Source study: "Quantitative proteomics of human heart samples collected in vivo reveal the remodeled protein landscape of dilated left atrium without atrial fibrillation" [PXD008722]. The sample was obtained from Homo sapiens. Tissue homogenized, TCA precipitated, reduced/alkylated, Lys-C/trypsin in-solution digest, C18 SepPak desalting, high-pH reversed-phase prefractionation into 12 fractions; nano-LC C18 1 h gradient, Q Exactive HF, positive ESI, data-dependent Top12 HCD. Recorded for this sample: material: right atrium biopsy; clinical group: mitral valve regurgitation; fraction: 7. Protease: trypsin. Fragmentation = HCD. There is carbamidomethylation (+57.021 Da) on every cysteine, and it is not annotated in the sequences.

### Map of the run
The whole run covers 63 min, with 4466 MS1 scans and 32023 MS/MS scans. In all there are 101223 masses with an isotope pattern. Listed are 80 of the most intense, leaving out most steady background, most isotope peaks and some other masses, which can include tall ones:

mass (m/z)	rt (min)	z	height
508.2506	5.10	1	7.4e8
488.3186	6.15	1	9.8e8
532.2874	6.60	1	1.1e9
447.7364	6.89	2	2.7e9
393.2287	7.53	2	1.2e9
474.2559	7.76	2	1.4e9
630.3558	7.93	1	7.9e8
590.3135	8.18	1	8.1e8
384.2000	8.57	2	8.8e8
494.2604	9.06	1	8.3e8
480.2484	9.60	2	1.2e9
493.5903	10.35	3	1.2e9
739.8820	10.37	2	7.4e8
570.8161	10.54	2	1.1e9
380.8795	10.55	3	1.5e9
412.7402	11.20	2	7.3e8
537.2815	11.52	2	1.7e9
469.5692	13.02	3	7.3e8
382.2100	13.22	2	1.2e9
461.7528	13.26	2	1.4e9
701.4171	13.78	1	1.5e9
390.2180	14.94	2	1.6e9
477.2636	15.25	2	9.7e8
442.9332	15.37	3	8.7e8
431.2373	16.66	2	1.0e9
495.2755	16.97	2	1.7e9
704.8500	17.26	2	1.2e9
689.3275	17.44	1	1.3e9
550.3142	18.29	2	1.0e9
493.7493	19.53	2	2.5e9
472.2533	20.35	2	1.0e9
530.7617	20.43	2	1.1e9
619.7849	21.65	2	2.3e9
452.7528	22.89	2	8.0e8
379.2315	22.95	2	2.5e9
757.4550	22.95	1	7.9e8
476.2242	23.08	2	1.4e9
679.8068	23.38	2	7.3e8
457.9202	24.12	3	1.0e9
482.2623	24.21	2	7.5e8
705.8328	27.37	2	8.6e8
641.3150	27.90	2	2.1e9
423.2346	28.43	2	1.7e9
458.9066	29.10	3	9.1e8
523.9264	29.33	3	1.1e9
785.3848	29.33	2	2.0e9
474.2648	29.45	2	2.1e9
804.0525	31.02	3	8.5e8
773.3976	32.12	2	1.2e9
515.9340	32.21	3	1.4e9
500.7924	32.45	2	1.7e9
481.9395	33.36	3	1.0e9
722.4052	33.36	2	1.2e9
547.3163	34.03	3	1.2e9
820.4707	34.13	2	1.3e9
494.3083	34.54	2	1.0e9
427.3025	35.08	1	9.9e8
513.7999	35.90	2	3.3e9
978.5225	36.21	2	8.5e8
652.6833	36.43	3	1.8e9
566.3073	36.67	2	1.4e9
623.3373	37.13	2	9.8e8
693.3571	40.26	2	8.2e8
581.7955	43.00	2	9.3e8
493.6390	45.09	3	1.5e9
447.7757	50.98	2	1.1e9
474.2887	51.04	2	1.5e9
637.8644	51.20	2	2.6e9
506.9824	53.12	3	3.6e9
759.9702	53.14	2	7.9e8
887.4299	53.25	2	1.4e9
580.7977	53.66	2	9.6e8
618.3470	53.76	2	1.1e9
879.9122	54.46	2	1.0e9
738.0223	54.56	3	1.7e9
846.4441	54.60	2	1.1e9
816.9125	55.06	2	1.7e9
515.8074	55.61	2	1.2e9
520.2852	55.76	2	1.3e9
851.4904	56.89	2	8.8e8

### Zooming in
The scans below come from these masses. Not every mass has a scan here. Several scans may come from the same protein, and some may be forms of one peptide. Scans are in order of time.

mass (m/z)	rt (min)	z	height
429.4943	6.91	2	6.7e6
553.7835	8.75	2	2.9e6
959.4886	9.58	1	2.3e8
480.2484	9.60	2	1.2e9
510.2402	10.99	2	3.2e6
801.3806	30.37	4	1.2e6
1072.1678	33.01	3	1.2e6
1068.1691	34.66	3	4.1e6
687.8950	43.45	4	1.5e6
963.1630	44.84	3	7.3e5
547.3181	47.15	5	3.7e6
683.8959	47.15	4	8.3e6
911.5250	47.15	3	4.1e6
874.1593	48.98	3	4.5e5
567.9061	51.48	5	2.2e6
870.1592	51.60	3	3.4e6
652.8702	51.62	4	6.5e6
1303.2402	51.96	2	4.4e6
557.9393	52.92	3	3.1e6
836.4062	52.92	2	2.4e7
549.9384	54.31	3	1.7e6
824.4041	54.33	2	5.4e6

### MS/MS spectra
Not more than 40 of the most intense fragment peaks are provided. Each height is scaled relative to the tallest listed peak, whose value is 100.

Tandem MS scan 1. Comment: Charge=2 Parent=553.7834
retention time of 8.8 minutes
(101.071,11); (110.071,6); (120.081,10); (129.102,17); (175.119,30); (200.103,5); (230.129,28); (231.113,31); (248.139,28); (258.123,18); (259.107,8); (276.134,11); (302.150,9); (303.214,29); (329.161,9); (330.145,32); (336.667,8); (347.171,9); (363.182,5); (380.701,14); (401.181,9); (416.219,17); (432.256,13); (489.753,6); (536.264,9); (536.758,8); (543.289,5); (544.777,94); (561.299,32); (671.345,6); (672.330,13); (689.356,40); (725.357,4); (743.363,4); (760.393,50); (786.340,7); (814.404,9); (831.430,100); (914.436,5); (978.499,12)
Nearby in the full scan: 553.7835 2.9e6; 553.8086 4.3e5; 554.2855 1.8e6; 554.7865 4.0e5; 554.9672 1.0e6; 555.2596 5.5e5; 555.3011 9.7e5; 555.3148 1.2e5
Assignments:
  175.119 y1
  303.214 y2
  432.256 y3
  561.299 y4
  689.356 y5
  760.393 y6
  380.701 y6^2+
  831.430 y7
  416.219 y7^2+
  978.499 y8
  489.753 y8^2+
  276.134 b2
  347.171 b3
  543.289 y4-18
  671.345 y5-18
  672.330 y5-17
  336.667 y5-17^2+
  743.363 y6-17
  814.404 y7-17
  258.123 b2-18
  259.107 b2-17
  329.161 b3-18
  330.145 b3-17
  401.181 b4-17
  786.340 b7-18
  914.436 b8-18
  101.071 a1
  248.139 a2
  544.777 parent-18^2+
  200.103 internal AQ
  120.081 imm F
First choice: QFAAQEEKR
P(correct): 99%
Source protein: STE20-like serine/threonine-protein kinase (SLK, Q9H2G2)

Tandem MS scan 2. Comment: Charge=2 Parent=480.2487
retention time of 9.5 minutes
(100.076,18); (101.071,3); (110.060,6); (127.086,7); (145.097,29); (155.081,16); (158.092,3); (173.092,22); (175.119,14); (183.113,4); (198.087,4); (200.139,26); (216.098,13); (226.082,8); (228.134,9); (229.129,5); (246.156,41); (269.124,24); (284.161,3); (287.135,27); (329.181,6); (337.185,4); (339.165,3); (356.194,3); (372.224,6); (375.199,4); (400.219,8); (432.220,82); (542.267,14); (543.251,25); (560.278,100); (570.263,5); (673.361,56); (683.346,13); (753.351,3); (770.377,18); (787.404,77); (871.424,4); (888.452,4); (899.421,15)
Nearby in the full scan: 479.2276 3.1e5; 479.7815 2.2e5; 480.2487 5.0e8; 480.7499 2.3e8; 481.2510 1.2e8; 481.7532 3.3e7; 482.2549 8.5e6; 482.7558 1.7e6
Assignments:
  175.119 y1
  246.156 y2
  375.199 y3
  432.220 y4
  560.278 y5
  673.361 y6
  337.185 y6^2+
  787.404 y7
  888.452 y8
  173.092 b2
  287.135 b3
  400.219 b4
  158.092 y1-17
  229.129 y2-17
  542.267 y5-18
  543.251 y5-17
  770.377 y7-17
  871.424 y8-17
  155.081 b2-18
  269.124 b3-18
  145.097 a2
  372.224 a4
  198.087 internal TN-18
  200.139 internal NL-28
  216.098 internal TN
  228.134 internal NL
  329.181 internal TNL
  356.194 internal NLQ
  101.071 imm Q
First choice: ATNLQGEAR
P(correct): 99%
Source protein: Myosin-binding protein C, cardiac-type (MYBPC3, Q14896)

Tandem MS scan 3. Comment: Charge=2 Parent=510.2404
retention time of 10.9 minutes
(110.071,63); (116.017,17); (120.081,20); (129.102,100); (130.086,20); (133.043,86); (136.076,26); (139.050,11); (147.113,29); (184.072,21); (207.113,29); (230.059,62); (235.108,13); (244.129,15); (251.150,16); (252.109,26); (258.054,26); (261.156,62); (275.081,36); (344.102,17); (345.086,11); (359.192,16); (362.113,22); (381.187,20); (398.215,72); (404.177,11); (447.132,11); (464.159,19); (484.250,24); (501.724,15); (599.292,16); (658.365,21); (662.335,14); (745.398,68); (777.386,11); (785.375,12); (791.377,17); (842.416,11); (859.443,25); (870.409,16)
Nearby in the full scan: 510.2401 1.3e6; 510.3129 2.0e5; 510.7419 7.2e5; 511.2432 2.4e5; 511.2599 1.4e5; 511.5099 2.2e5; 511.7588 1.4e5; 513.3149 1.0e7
Assignments:
  147.113 y1
  261.156 y2
  398.215 y3
  658.365 y5
  745.398 y6
  859.443 y7
  275.081 b2
  362.113 b3
  129.102 y1-18
  130.086 y1-17
  244.129 y2-17
  381.187 y3-17
  842.416 y7-17
  258.054 b2-17
  344.102 b3-18
  345.086 b3-17
  133.043 a1
  501.724 parent-17^2+
  207.113 internal SF-28
  235.108 internal SF
  251.150 internal LH
  252.109 internal HN
  110.071 imm H
  120.081 imm F
First choice: CNSFLHNK
P(correct): 99%
Source protein: Mitogen-activated protein kinase kinase kinase 20 (MAP3K20, Q9NYL2)

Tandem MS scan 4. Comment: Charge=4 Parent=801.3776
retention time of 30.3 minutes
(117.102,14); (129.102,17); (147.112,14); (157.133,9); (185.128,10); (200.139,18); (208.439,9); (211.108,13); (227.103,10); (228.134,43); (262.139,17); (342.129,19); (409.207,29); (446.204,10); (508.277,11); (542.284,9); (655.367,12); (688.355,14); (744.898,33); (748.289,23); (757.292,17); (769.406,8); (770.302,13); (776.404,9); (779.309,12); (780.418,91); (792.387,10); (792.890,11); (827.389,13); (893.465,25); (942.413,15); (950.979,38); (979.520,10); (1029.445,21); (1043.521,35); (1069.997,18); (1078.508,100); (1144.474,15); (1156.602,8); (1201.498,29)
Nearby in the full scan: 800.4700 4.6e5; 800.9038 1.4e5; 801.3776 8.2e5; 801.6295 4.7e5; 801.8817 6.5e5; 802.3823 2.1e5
Assignments:
  147.112 y1
  262.139 y2
  409.207 y3
  508.277 y4
  827.389 y6
  942.413 y7
  1029.445 y8
  1144.474 y9
  1201.498 y10
  185.128 b2
  744.898 b15^2+
  780.418 b16^2+
  893.465 b18^2+
  950.979 b19^2+
  129.102 y1-18
  157.133 a2
  200.139 internal KA
  227.103 internal PE
  342.129 internal PED
First choice: AITQGNKAPARPAPDAPEDTGDSDEW(+3.99)VFDK
P(correct): 40%
Source protein: Myosin-binding protein C, cardiac-type (MYBPC3, Q14896), if the peptide is right

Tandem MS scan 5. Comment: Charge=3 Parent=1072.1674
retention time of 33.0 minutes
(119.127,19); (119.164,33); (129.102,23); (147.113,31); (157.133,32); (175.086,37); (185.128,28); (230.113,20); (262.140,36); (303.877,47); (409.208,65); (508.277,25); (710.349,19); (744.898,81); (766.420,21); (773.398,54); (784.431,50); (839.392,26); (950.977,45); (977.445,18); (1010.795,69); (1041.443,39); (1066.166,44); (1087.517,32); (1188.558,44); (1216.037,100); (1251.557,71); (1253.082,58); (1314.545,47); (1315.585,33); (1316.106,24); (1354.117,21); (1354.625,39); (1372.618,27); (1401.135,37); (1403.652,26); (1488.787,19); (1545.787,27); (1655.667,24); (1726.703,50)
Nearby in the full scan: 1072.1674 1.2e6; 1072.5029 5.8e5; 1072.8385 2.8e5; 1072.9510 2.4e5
Assignments:
  147.113 y1
  262.140 y2
  409.208 y3
  508.277 y4
  710.349 y5
  839.392 y6
  1041.443 y8
  1314.545 y11
  1655.667 y14
  1726.703 y15
  1216.037 y22^2+
  1251.557 y23^2+
  1372.618 y25^2+
  1401.135 y26^2+
  1010.795 y28^3+
  185.128 b2
  784.431 b8
  1488.787 b15
  744.898 b15^2+
  950.977 b19^2+
  1087.517 b22^2+
  1188.558 b24^2+
  1253.082 b25^2+
  1354.117 b26^2+
  1403.652 b27^2+
  129.102 y1-18
  766.420 b8-18
  157.133 a2
  1066.166 parent-18^3+
  230.113 internal TQ
  1354.625 b26^2+ isotope
First choice: AITQGNKAPARPAPDAPEDTGDSDEW(+15.99)VFDK
P(correct): 90%
Source protein: Myosin-binding protein C, cardiac-type (MYBPC3, Q14896)

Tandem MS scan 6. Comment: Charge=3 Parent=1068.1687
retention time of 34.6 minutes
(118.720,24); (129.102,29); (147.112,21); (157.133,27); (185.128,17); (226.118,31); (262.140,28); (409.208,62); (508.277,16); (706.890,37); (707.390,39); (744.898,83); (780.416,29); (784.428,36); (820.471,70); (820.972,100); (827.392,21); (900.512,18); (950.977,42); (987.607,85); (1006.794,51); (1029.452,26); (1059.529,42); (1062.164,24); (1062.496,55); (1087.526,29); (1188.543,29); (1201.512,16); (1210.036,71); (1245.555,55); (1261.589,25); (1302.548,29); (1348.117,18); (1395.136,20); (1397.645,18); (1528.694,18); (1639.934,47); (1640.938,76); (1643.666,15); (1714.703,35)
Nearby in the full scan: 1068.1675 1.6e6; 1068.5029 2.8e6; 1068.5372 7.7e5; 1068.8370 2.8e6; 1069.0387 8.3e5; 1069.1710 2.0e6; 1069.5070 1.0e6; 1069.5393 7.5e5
Assignments:
  147.112 y1
  262.140 y2
  409.208 y3
  508.277 y4
  827.392 y6
  1029.452 y8
  1302.548 y11
  1643.666 y14
  1714.703 y15
  1210.036 y22^2+
  1245.555 y23^2+
  1395.136 y26^2+
  1006.794 y28^3+
  185.128 b2
  784.428 b8
  744.898 b15^2+
  780.416 b16^2+
  950.977 b19^2+
  1087.526 b22^2+
  1348.117 b26^2+
  1397.645 b27^2+
  1528.694 b29^2+
  129.102 y1-18
  157.133 a2
  1062.164 parent-18^3+
  1062.496 parent-17^3+
First choice: AITQGNKAPARPAPDAPEDTGDSDEW(+3.99)VFDK
P(correct): 40%
Source protein: Myosin-binding protein C, cardiac-type (MYBPC3, Q14896), if the peptide is right

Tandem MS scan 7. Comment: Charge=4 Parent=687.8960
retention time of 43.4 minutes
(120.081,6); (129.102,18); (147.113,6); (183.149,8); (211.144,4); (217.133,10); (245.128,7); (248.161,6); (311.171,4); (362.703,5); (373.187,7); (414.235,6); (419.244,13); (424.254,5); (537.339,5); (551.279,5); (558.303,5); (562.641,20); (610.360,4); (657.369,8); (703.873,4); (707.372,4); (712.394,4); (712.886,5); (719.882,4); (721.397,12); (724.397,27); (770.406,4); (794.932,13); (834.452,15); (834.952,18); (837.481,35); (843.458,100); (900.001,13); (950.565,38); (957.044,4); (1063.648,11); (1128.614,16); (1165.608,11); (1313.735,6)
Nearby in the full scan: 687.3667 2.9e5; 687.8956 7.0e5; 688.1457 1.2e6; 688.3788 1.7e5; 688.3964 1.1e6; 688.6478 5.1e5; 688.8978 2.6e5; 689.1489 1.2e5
Assignments:
  147.113 y1
  248.161 y2
  551.279 y4
  1128.614 y9
  1313.735 y11
  657.369 y11^2+
  721.397 y12^2+
  794.932 y13^2+
  843.458 y14^2+
  562.641 y14^3+
  900.001 y15^2+
  414.235 b4
  610.360 b6
  724.397 b7
  362.703 b7^2+
  837.481 b8
  419.244 b8^2+
  950.565 b9
  1063.648 b10
  129.102 y1-18
  712.394 y12-18^2+
  712.886 y12-17^2+
  834.452 y14-18^2+
  834.952 y14-17^2+
  211.144 b2-17
  707.372 b7-17
  217.133 internal PF-28
  245.128 internal PF
  311.171 internal PVN
  373.187 internal PFQ
  424.254 internal PVNL
  537.339 internal PVNLL
  558.303 internal PFQGK
  120.081 imm F
First choice: KVGEPVNLLIPFQGKPRPQVTW(+15.99)TK
P(correct): 70%
Source protein: Myosin-binding protein C, cardiac-type (MYBPC3, Q14896), if the peptide is right

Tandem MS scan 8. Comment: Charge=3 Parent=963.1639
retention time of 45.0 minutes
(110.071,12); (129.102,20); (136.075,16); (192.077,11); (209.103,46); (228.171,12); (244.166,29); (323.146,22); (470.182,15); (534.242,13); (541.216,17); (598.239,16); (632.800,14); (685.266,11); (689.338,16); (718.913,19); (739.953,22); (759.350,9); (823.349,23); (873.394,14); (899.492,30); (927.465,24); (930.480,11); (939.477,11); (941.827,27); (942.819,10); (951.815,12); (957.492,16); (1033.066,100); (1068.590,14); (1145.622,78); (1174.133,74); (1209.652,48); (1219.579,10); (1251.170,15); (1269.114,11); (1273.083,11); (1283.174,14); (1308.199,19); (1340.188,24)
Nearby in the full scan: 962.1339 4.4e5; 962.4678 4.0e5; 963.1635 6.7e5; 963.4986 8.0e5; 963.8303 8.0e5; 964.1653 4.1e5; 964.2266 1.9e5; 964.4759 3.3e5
Assignments:
  718.913 y12^2+
  1033.066 y18^2+
  1068.590 y19^2+
  1145.622 y21^2+
  1174.133 y22^2+
  1209.652 y23^2+
  1283.174 y24^2+
  1340.188 y25^2+
  939.477 y26^3+
  209.103 b2
  323.146 b3
  470.182 b4
  541.216 b5
  598.239 b6
  823.349 b9
  1251.170 y24-64^2+
  1308.199 y25-64^2+
  534.242 b6-64
  759.350 b9-64
  941.827 parent-64^3+
  957.492 parent-17^3+
  110.071 imm H
First choice: AHNM(+15.99)AGPGAPVTTTEPVTVQ(+0.98)EILQRPR
P(correct): 45%
Other contenders: AHNM(+15.99)AGPGAPVTTTEPVTVQEILQ(+0.98)RPR (confidence 40%)
Source protein: Myosin-binding protein C, cardiac-type (MYBPC3, Q14896)

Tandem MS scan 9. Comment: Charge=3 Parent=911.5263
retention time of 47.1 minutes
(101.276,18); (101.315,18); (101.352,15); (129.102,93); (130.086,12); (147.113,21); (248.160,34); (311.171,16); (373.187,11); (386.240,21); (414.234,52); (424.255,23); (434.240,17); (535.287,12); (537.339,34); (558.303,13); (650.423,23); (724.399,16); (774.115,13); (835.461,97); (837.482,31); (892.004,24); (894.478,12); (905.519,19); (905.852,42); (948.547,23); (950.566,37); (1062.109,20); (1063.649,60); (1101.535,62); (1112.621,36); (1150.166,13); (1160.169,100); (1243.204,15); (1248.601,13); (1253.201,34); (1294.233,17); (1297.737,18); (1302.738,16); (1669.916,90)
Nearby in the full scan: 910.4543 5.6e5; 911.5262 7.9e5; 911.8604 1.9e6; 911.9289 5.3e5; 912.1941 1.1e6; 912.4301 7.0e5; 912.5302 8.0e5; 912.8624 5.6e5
Assignments:
  147.113 y1
  248.160 y2
  434.240 y3
  535.287 y4
  1112.621 y9
  1297.737 y11
  1669.916 y14
  835.461 y14^2+
  892.004 y15^2+
  948.547 y16^2+
  1062.109 y18^2+
  1160.169 y20^2+
  1253.201 y22^2+
  1302.738 y23^2+
  414.234 b4
  724.399 b7
  837.482 b8
  950.566 b9
  1063.649 b10
  1150.166 b21^2+
  1243.204 b22^2+
  129.102 y1-18
  130.086 y1-17
  1294.233 y23-17^2+
  386.240 a4
  905.519 parent-18^3+
  905.852 parent-17^3+
  311.171 internal PVN
  373.187 internal PFQ
  424.255 internal PVNL
  537.339 internal PVNLL
  558.303 internal PFQGK
  650.423 internal PVNLLI
First choice: KVGEPVNLLIPFQGKPRPQVTWTK
P(correct): 99%
Source protein: Myosin-binding protein C, cardiac-type (MYBPC3, Q14896)

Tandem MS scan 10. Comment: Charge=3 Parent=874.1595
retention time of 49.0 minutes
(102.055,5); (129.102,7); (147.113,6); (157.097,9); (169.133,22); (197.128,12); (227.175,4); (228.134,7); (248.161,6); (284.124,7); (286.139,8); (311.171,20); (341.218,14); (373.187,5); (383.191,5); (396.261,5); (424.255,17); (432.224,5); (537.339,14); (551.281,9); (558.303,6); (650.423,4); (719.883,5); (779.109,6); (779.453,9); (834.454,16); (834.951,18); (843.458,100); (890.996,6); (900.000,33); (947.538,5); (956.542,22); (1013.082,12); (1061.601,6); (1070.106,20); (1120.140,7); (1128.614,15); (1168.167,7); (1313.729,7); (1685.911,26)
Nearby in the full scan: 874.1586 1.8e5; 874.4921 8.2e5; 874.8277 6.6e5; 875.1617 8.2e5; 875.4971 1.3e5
Assignments:
  147.113 y1
  248.161 y2
  551.281 y4
  1128.614 y9
  1313.729 y11
  1685.911 y14
  843.458 y14^2+
  900.000 y15^2+
  956.542 y16^2+
  1013.082 y17^2+
  1070.106 y18^2+
  1168.167 y20^2+
  779.109 y20^3+
  157.097 b2
  286.139 b3
  383.191 b4
  432.224 y3-18
  834.454 y14-18^2+
  834.951 y14-17^2+
  890.996 y15-18^2+
  947.538 y16-18^2+
  1061.601 y18-17^2+
  129.102 a2
  169.133 internal PV-28
  197.128 internal PV
  227.175 internal LL
  228.134 internal NL
  284.124 internal GEP
  311.171 internal PVN
  341.218 internal NLL
  373.187 internal PFQ
  424.255 internal PVNL
  537.339 internal PVNLL
  558.303 internal PFQGK
  650.423 internal PVNLLI
  102.055 imm E
First choice: VGEPVNLLIPFQGKPRPQVTW(+15.99)TK
P(correct): 75%
Source protein: Myosin-binding protein C, cardiac-type (MYBPC3, Q14896), if the peptide is right

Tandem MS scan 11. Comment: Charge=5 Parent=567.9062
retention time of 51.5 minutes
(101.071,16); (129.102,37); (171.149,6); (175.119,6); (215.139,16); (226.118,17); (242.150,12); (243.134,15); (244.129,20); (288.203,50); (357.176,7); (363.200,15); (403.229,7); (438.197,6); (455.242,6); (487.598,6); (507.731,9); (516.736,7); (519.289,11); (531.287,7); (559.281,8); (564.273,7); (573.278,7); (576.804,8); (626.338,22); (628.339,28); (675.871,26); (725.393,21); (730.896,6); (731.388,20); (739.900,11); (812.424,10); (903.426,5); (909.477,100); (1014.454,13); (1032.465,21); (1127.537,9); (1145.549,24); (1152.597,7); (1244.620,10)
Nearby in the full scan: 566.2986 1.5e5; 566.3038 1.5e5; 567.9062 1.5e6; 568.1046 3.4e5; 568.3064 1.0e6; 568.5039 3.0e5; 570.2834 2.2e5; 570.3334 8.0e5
Assignments:
  175.119 y1
  288.203 y2
  403.229 y3
  531.287 y4
  628.339 y5
  725.393 y6
  363.200 y6^2+
  812.424 y7
  909.477 y8
  455.242 y8^2+
  519.289 y9^2+
  1152.597 y10
  576.804 y10^2+
  626.338 y11^2+
  675.871 y12^2+
  739.900 y13^2+
  243.134 b2
  357.176 b3
  1032.465 b9
  516.736 b9^2+
  1145.549 b10
  573.278 b10^2+
  1244.620 b11
  730.896 y13-18^2+
  731.388 y13-17^2+
  1014.454 b9-18
  507.731 b9-18^2+
  1127.537 b10-18
  564.273 b10-18^2+
  215.139 a2
  226.118 internal PQ
  242.150 internal LQ
  244.129 internal DK
  438.197 internal PPQD
  101.071 imm Q
First choice: IENMEDKATLVLQVVDKPSPPQDLR
P(correct): 99%
Source protein: Myosin-binding protein C, cardiac-type (MYBPC3, Q14896)

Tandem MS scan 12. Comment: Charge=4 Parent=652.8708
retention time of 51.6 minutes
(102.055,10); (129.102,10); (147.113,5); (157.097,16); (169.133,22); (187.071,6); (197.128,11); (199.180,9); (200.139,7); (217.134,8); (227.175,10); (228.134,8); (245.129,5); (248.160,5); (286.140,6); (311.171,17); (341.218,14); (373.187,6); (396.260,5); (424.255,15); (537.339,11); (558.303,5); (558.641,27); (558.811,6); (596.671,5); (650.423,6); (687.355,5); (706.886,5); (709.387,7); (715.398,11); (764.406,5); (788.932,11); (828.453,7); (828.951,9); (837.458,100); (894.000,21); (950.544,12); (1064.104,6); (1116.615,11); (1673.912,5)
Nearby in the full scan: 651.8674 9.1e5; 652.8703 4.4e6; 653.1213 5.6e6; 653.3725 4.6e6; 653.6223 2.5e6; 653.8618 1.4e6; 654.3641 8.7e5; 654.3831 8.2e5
Assignments:
  147.113 y1
  248.160 y2
  1116.615 y9
  558.811 y9^2+
  715.398 y12^2+
  788.932 y13^2+
  1673.912 y14
  837.458 y14^2+
  558.641 y14^3+
  894.000 y15^2+
  950.544 y16^2+
  1064.104 y18^2+
  157.097 b2
  286.140 b3
  709.387 b7
  706.886 y12-17^2+
  828.453 y14-18^2+
  828.951 y14-17^2+
  129.102 a2
  169.133 internal PV-28
  187.071 internal GE
  197.128 internal PV
  199.180 internal LL-28
  200.139 internal NL-28
  217.134 internal PF-28
  227.175 internal LL
  228.134 internal NL
  245.129 internal PF
  311.171 internal PVN
  341.218 internal NLL
  373.187 internal PFQ
  424.255 internal PVNL
  537.339 internal PVNLL
  558.303 internal PFQGK
  650.423 internal PVNLLI
  102.055 imm E
First choice: VGEPVNLLIPFQGKPRPQVTW(+3.99)TK
P(correct): 80%
Source protein: Myosin-binding protein C, cardiac-type (MYBPC3, Q14896), if the peptide is right

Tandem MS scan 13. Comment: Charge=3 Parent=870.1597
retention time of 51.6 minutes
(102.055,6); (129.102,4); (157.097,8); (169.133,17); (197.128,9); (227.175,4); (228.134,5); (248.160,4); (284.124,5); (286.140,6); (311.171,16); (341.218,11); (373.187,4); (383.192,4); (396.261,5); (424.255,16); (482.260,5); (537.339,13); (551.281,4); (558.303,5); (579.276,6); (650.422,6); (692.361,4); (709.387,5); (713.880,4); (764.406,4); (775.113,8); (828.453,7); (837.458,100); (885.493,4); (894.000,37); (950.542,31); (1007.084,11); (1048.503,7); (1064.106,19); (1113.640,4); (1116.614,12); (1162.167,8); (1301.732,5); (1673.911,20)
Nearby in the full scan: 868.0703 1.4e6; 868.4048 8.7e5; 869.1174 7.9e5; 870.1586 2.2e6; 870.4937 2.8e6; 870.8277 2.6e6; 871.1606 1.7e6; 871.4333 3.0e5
Assignments:
  248.160 y2
  1116.614 y9
  1301.732 y11
  1673.911 y14
  837.458 y14^2+
  894.000 y15^2+
  950.542 y16^2+
  1007.084 y17^2+
  1064.106 y18^2+
  1113.640 y19^2+
  1162.167 y20^2+
  775.113 y20^3+
  157.097 b2
  286.140 b3
  383.192 b4
  482.260 b5
  709.387 b7
  828.453 y14-18^2+
  885.493 y15-17^2+
  579.276 b6-17
  692.361 b7-17
  129.102 a2
  169.133 internal PV-28
  197.128 internal PV
  227.175 internal LL
  228.134 internal NL
  284.124 internal GEP
  311.171 internal PVN
  341.218 internal NLL
  373.187 internal PFQ
  424.255 internal PVNL
  537.339 internal PVNLL
  558.303 internal PFQGK
  650.422 internal PVNLLI
  102.055 imm E
First choice: VGEPVNLLIPFQGKPRPQVTW(+3.99)TK
P(correct): 80%
Source protein: Myosin-binding protein C, cardiac-type (MYBPC3, Q14896), if the peptide is right

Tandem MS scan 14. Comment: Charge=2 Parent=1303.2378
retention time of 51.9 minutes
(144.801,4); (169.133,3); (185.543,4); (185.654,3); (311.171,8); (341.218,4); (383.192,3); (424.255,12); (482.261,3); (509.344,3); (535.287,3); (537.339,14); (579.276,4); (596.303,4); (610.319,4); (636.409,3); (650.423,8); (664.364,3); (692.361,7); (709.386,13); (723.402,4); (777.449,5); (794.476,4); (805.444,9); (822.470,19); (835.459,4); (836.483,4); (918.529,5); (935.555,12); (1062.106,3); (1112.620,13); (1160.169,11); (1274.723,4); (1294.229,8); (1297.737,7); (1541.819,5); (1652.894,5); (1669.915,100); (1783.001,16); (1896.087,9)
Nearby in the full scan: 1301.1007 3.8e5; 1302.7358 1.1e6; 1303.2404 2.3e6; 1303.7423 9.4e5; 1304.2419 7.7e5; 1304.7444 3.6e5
Assignments:
  535.287 y4
  1112.620 y9
  1297.737 y11
  1669.915 y14
  835.459 y14^2+
  1783.001 y15
  1896.087 y16
  1062.106 y18^2+
  1160.169 y20^2+
  383.192 b4
  482.261 b5
  596.303 b6
  709.386 b7
  822.470 b8
  935.555 b9
  1652.894 y14-17
  579.276 b6-17
  692.361 b7-17
  805.444 b8-17
  918.529 b9-17
  794.476 a8
  1294.229 parent-17^2+
  311.171 internal PVN
  341.218 internal NLL
  424.255 internal PVNL
  537.339 internal PVNLL
  650.423 internal PVNLLI
First choice: VGEPVNLLIPFQGKPRPQVTWTK via the M+1 peak
P(correct): 90%
Source protein: Myosin-binding protein C, cardiac-type (MYBPC3, Q14896)

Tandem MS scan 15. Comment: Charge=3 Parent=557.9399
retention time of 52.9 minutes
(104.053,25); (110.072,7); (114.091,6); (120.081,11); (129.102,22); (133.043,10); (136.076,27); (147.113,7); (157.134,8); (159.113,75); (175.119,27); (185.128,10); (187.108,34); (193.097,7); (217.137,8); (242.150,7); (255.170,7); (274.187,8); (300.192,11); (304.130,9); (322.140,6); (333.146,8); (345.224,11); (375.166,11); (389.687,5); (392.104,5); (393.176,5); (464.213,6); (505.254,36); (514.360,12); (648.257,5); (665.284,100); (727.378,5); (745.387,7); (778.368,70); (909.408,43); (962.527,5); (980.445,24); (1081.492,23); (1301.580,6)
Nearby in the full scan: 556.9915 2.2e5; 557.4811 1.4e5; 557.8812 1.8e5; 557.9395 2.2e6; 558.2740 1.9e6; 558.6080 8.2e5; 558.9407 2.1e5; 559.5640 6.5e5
Assignments:
  175.119 y1
  274.187 y2
  345.224 y3
  505.254 y4
  665.284 y5
  333.146 y5^2+
  778.368 y6
  389.687 y6^2+
  909.408 y7
  980.445 y8
  1081.492 y9
  1301.580 y11
  187.108 b2
  300.192 b3
  648.257 y5-17
  745.387 b8-18
  159.113 a2
  157.134 internal IA-28
  185.128 internal IA
  242.150 internal IAG
  304.130 internal TAM
  322.140 internal GYT
  392.104 internal CCA
  393.176 internal AGYT
  104.053 imm M
  133.043 imm C(cam)
  136.076 imm Y
First choice: SVIAGYTAMLCCAVR
P(correct): 99%
Source protein: Myosin-binding protein C, cardiac-type (MYBPC3, Q14896)

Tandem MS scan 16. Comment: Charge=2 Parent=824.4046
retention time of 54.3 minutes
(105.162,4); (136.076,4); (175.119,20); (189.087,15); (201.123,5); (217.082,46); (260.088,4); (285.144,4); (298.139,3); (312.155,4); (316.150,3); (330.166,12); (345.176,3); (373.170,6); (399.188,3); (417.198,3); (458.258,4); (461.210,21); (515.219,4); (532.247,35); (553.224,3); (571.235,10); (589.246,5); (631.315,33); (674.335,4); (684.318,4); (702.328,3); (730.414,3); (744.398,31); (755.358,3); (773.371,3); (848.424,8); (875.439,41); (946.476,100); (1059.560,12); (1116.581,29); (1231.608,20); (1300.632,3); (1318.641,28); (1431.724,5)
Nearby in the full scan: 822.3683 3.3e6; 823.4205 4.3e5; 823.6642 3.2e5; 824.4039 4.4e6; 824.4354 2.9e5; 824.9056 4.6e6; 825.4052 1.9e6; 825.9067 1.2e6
Assignments:
  175.119 y1
  461.210 y4
  532.247 y5
  631.315 y6
  744.398 y7
  875.439 y8
  946.476 y9
  1059.560 y10
  1231.608 y12
  1318.641 y13
  1431.724 y14
  217.082 b2
  330.166 b3
  417.198 b4
  589.246 b6
  702.328 b7
  773.371 b8
  515.219 y5-17
  1300.632 y13-18
  312.155 b3-18
  399.188 b4-18
  571.235 b6-18
  684.318 b7-18
  755.358 b8-18
  189.087 a2
  674.335 a7
  201.123 internal LS
  260.088 internal SDG
  298.139 internal LSD-18
  316.150 internal LSD
  373.170 internal LSDG
First choice: SELSDGIAMLVAGNDR
P(correct): 99%
Source protein: Tripartite motif-containing protein 54 (TRIM54, Q9BYV2)

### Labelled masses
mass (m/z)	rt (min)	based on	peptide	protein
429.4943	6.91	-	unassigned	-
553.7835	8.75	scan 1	QFAAQEEKR	SLK
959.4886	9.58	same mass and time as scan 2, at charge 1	ATNLQGEAR	MYBPC3
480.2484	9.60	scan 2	ATNLQGEAR	MYBPC3
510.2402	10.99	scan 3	CNSFLHNK	MAP3K20
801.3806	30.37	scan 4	AITQGNKAPARPAPDAPEDTGDSDEW(+3.99)VFDK (only a guess)	MYBPC3, if the peptide is right
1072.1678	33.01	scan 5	AITQGNKAPARPAPDAPEDTGDSDEW(+15.99)VFDK	MYBPC3
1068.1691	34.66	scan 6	AITQGNKAPARPAPDAPEDTGDSDEW(+3.99)VFDK (only a guess)	MYBPC3, if the peptide is right
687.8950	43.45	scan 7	KVGEPVNLLIPFQGKPRPQVTW(+15.99)TK (uncertain)	MYBPC3, if the peptide is right
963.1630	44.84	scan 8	AHNM(+15.99)AGPGAPVTTTEPVTVQ(+0.98)EILQRPR (site uncertain)	MYBPC3
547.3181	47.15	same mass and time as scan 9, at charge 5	KVGEPVNLLIPFQGKPRPQVTWTK	MYBPC3
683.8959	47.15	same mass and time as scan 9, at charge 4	KVGEPVNLLIPFQGKPRPQVTWTK	MYBPC3
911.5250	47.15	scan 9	KVGEPVNLLIPFQGKPRPQVTWTK	MYBPC3
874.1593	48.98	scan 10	VGEPVNLLIPFQGKPRPQVTW(+15.99)TK (uncertain)	MYBPC3, if the peptide is right
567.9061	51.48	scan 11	IENMEDKATLVLQVVDKPSPPQDLR	MYBPC3
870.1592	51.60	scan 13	VGEPVNLLIPFQGKPRPQVTW(+3.99)TK (uncertain)	MYBPC3, if the peptide is right
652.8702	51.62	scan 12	VGEPVNLLIPFQGKPRPQVTW(+3.99)TK (uncertain)	MYBPC3, if the peptide is right
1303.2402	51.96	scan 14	VGEPVNLLIPFQGKPRPQVTWTK via the M+1 peak	MYBPC3
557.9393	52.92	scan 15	SVIAGYTAMLCCAVR	MYBPC3
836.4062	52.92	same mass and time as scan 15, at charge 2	SVIAGYTAMLCCAVR	MYBPC3
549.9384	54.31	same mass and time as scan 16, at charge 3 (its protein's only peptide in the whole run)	SELSDGIAMLVAGNDR	TRIM54 (rests on one peptide)
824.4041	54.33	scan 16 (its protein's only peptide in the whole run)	SELSDGIAMLVAGNDR	TRIM54 (rests on one peptide)

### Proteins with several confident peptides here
- Scans 2, 5, 8, 9, 11, 14 and 15: 7 peptides of Myosin-binding protein C, cardiac-type (MYBPC3, Q14896). These scans cover residues 686-715, 946-972, 986-1009, 1049-1073, 1191-1205 and 1255-1263 of its 1274 residues. Scans 4, 6, 7, 10, 12 and 13 may belong here too.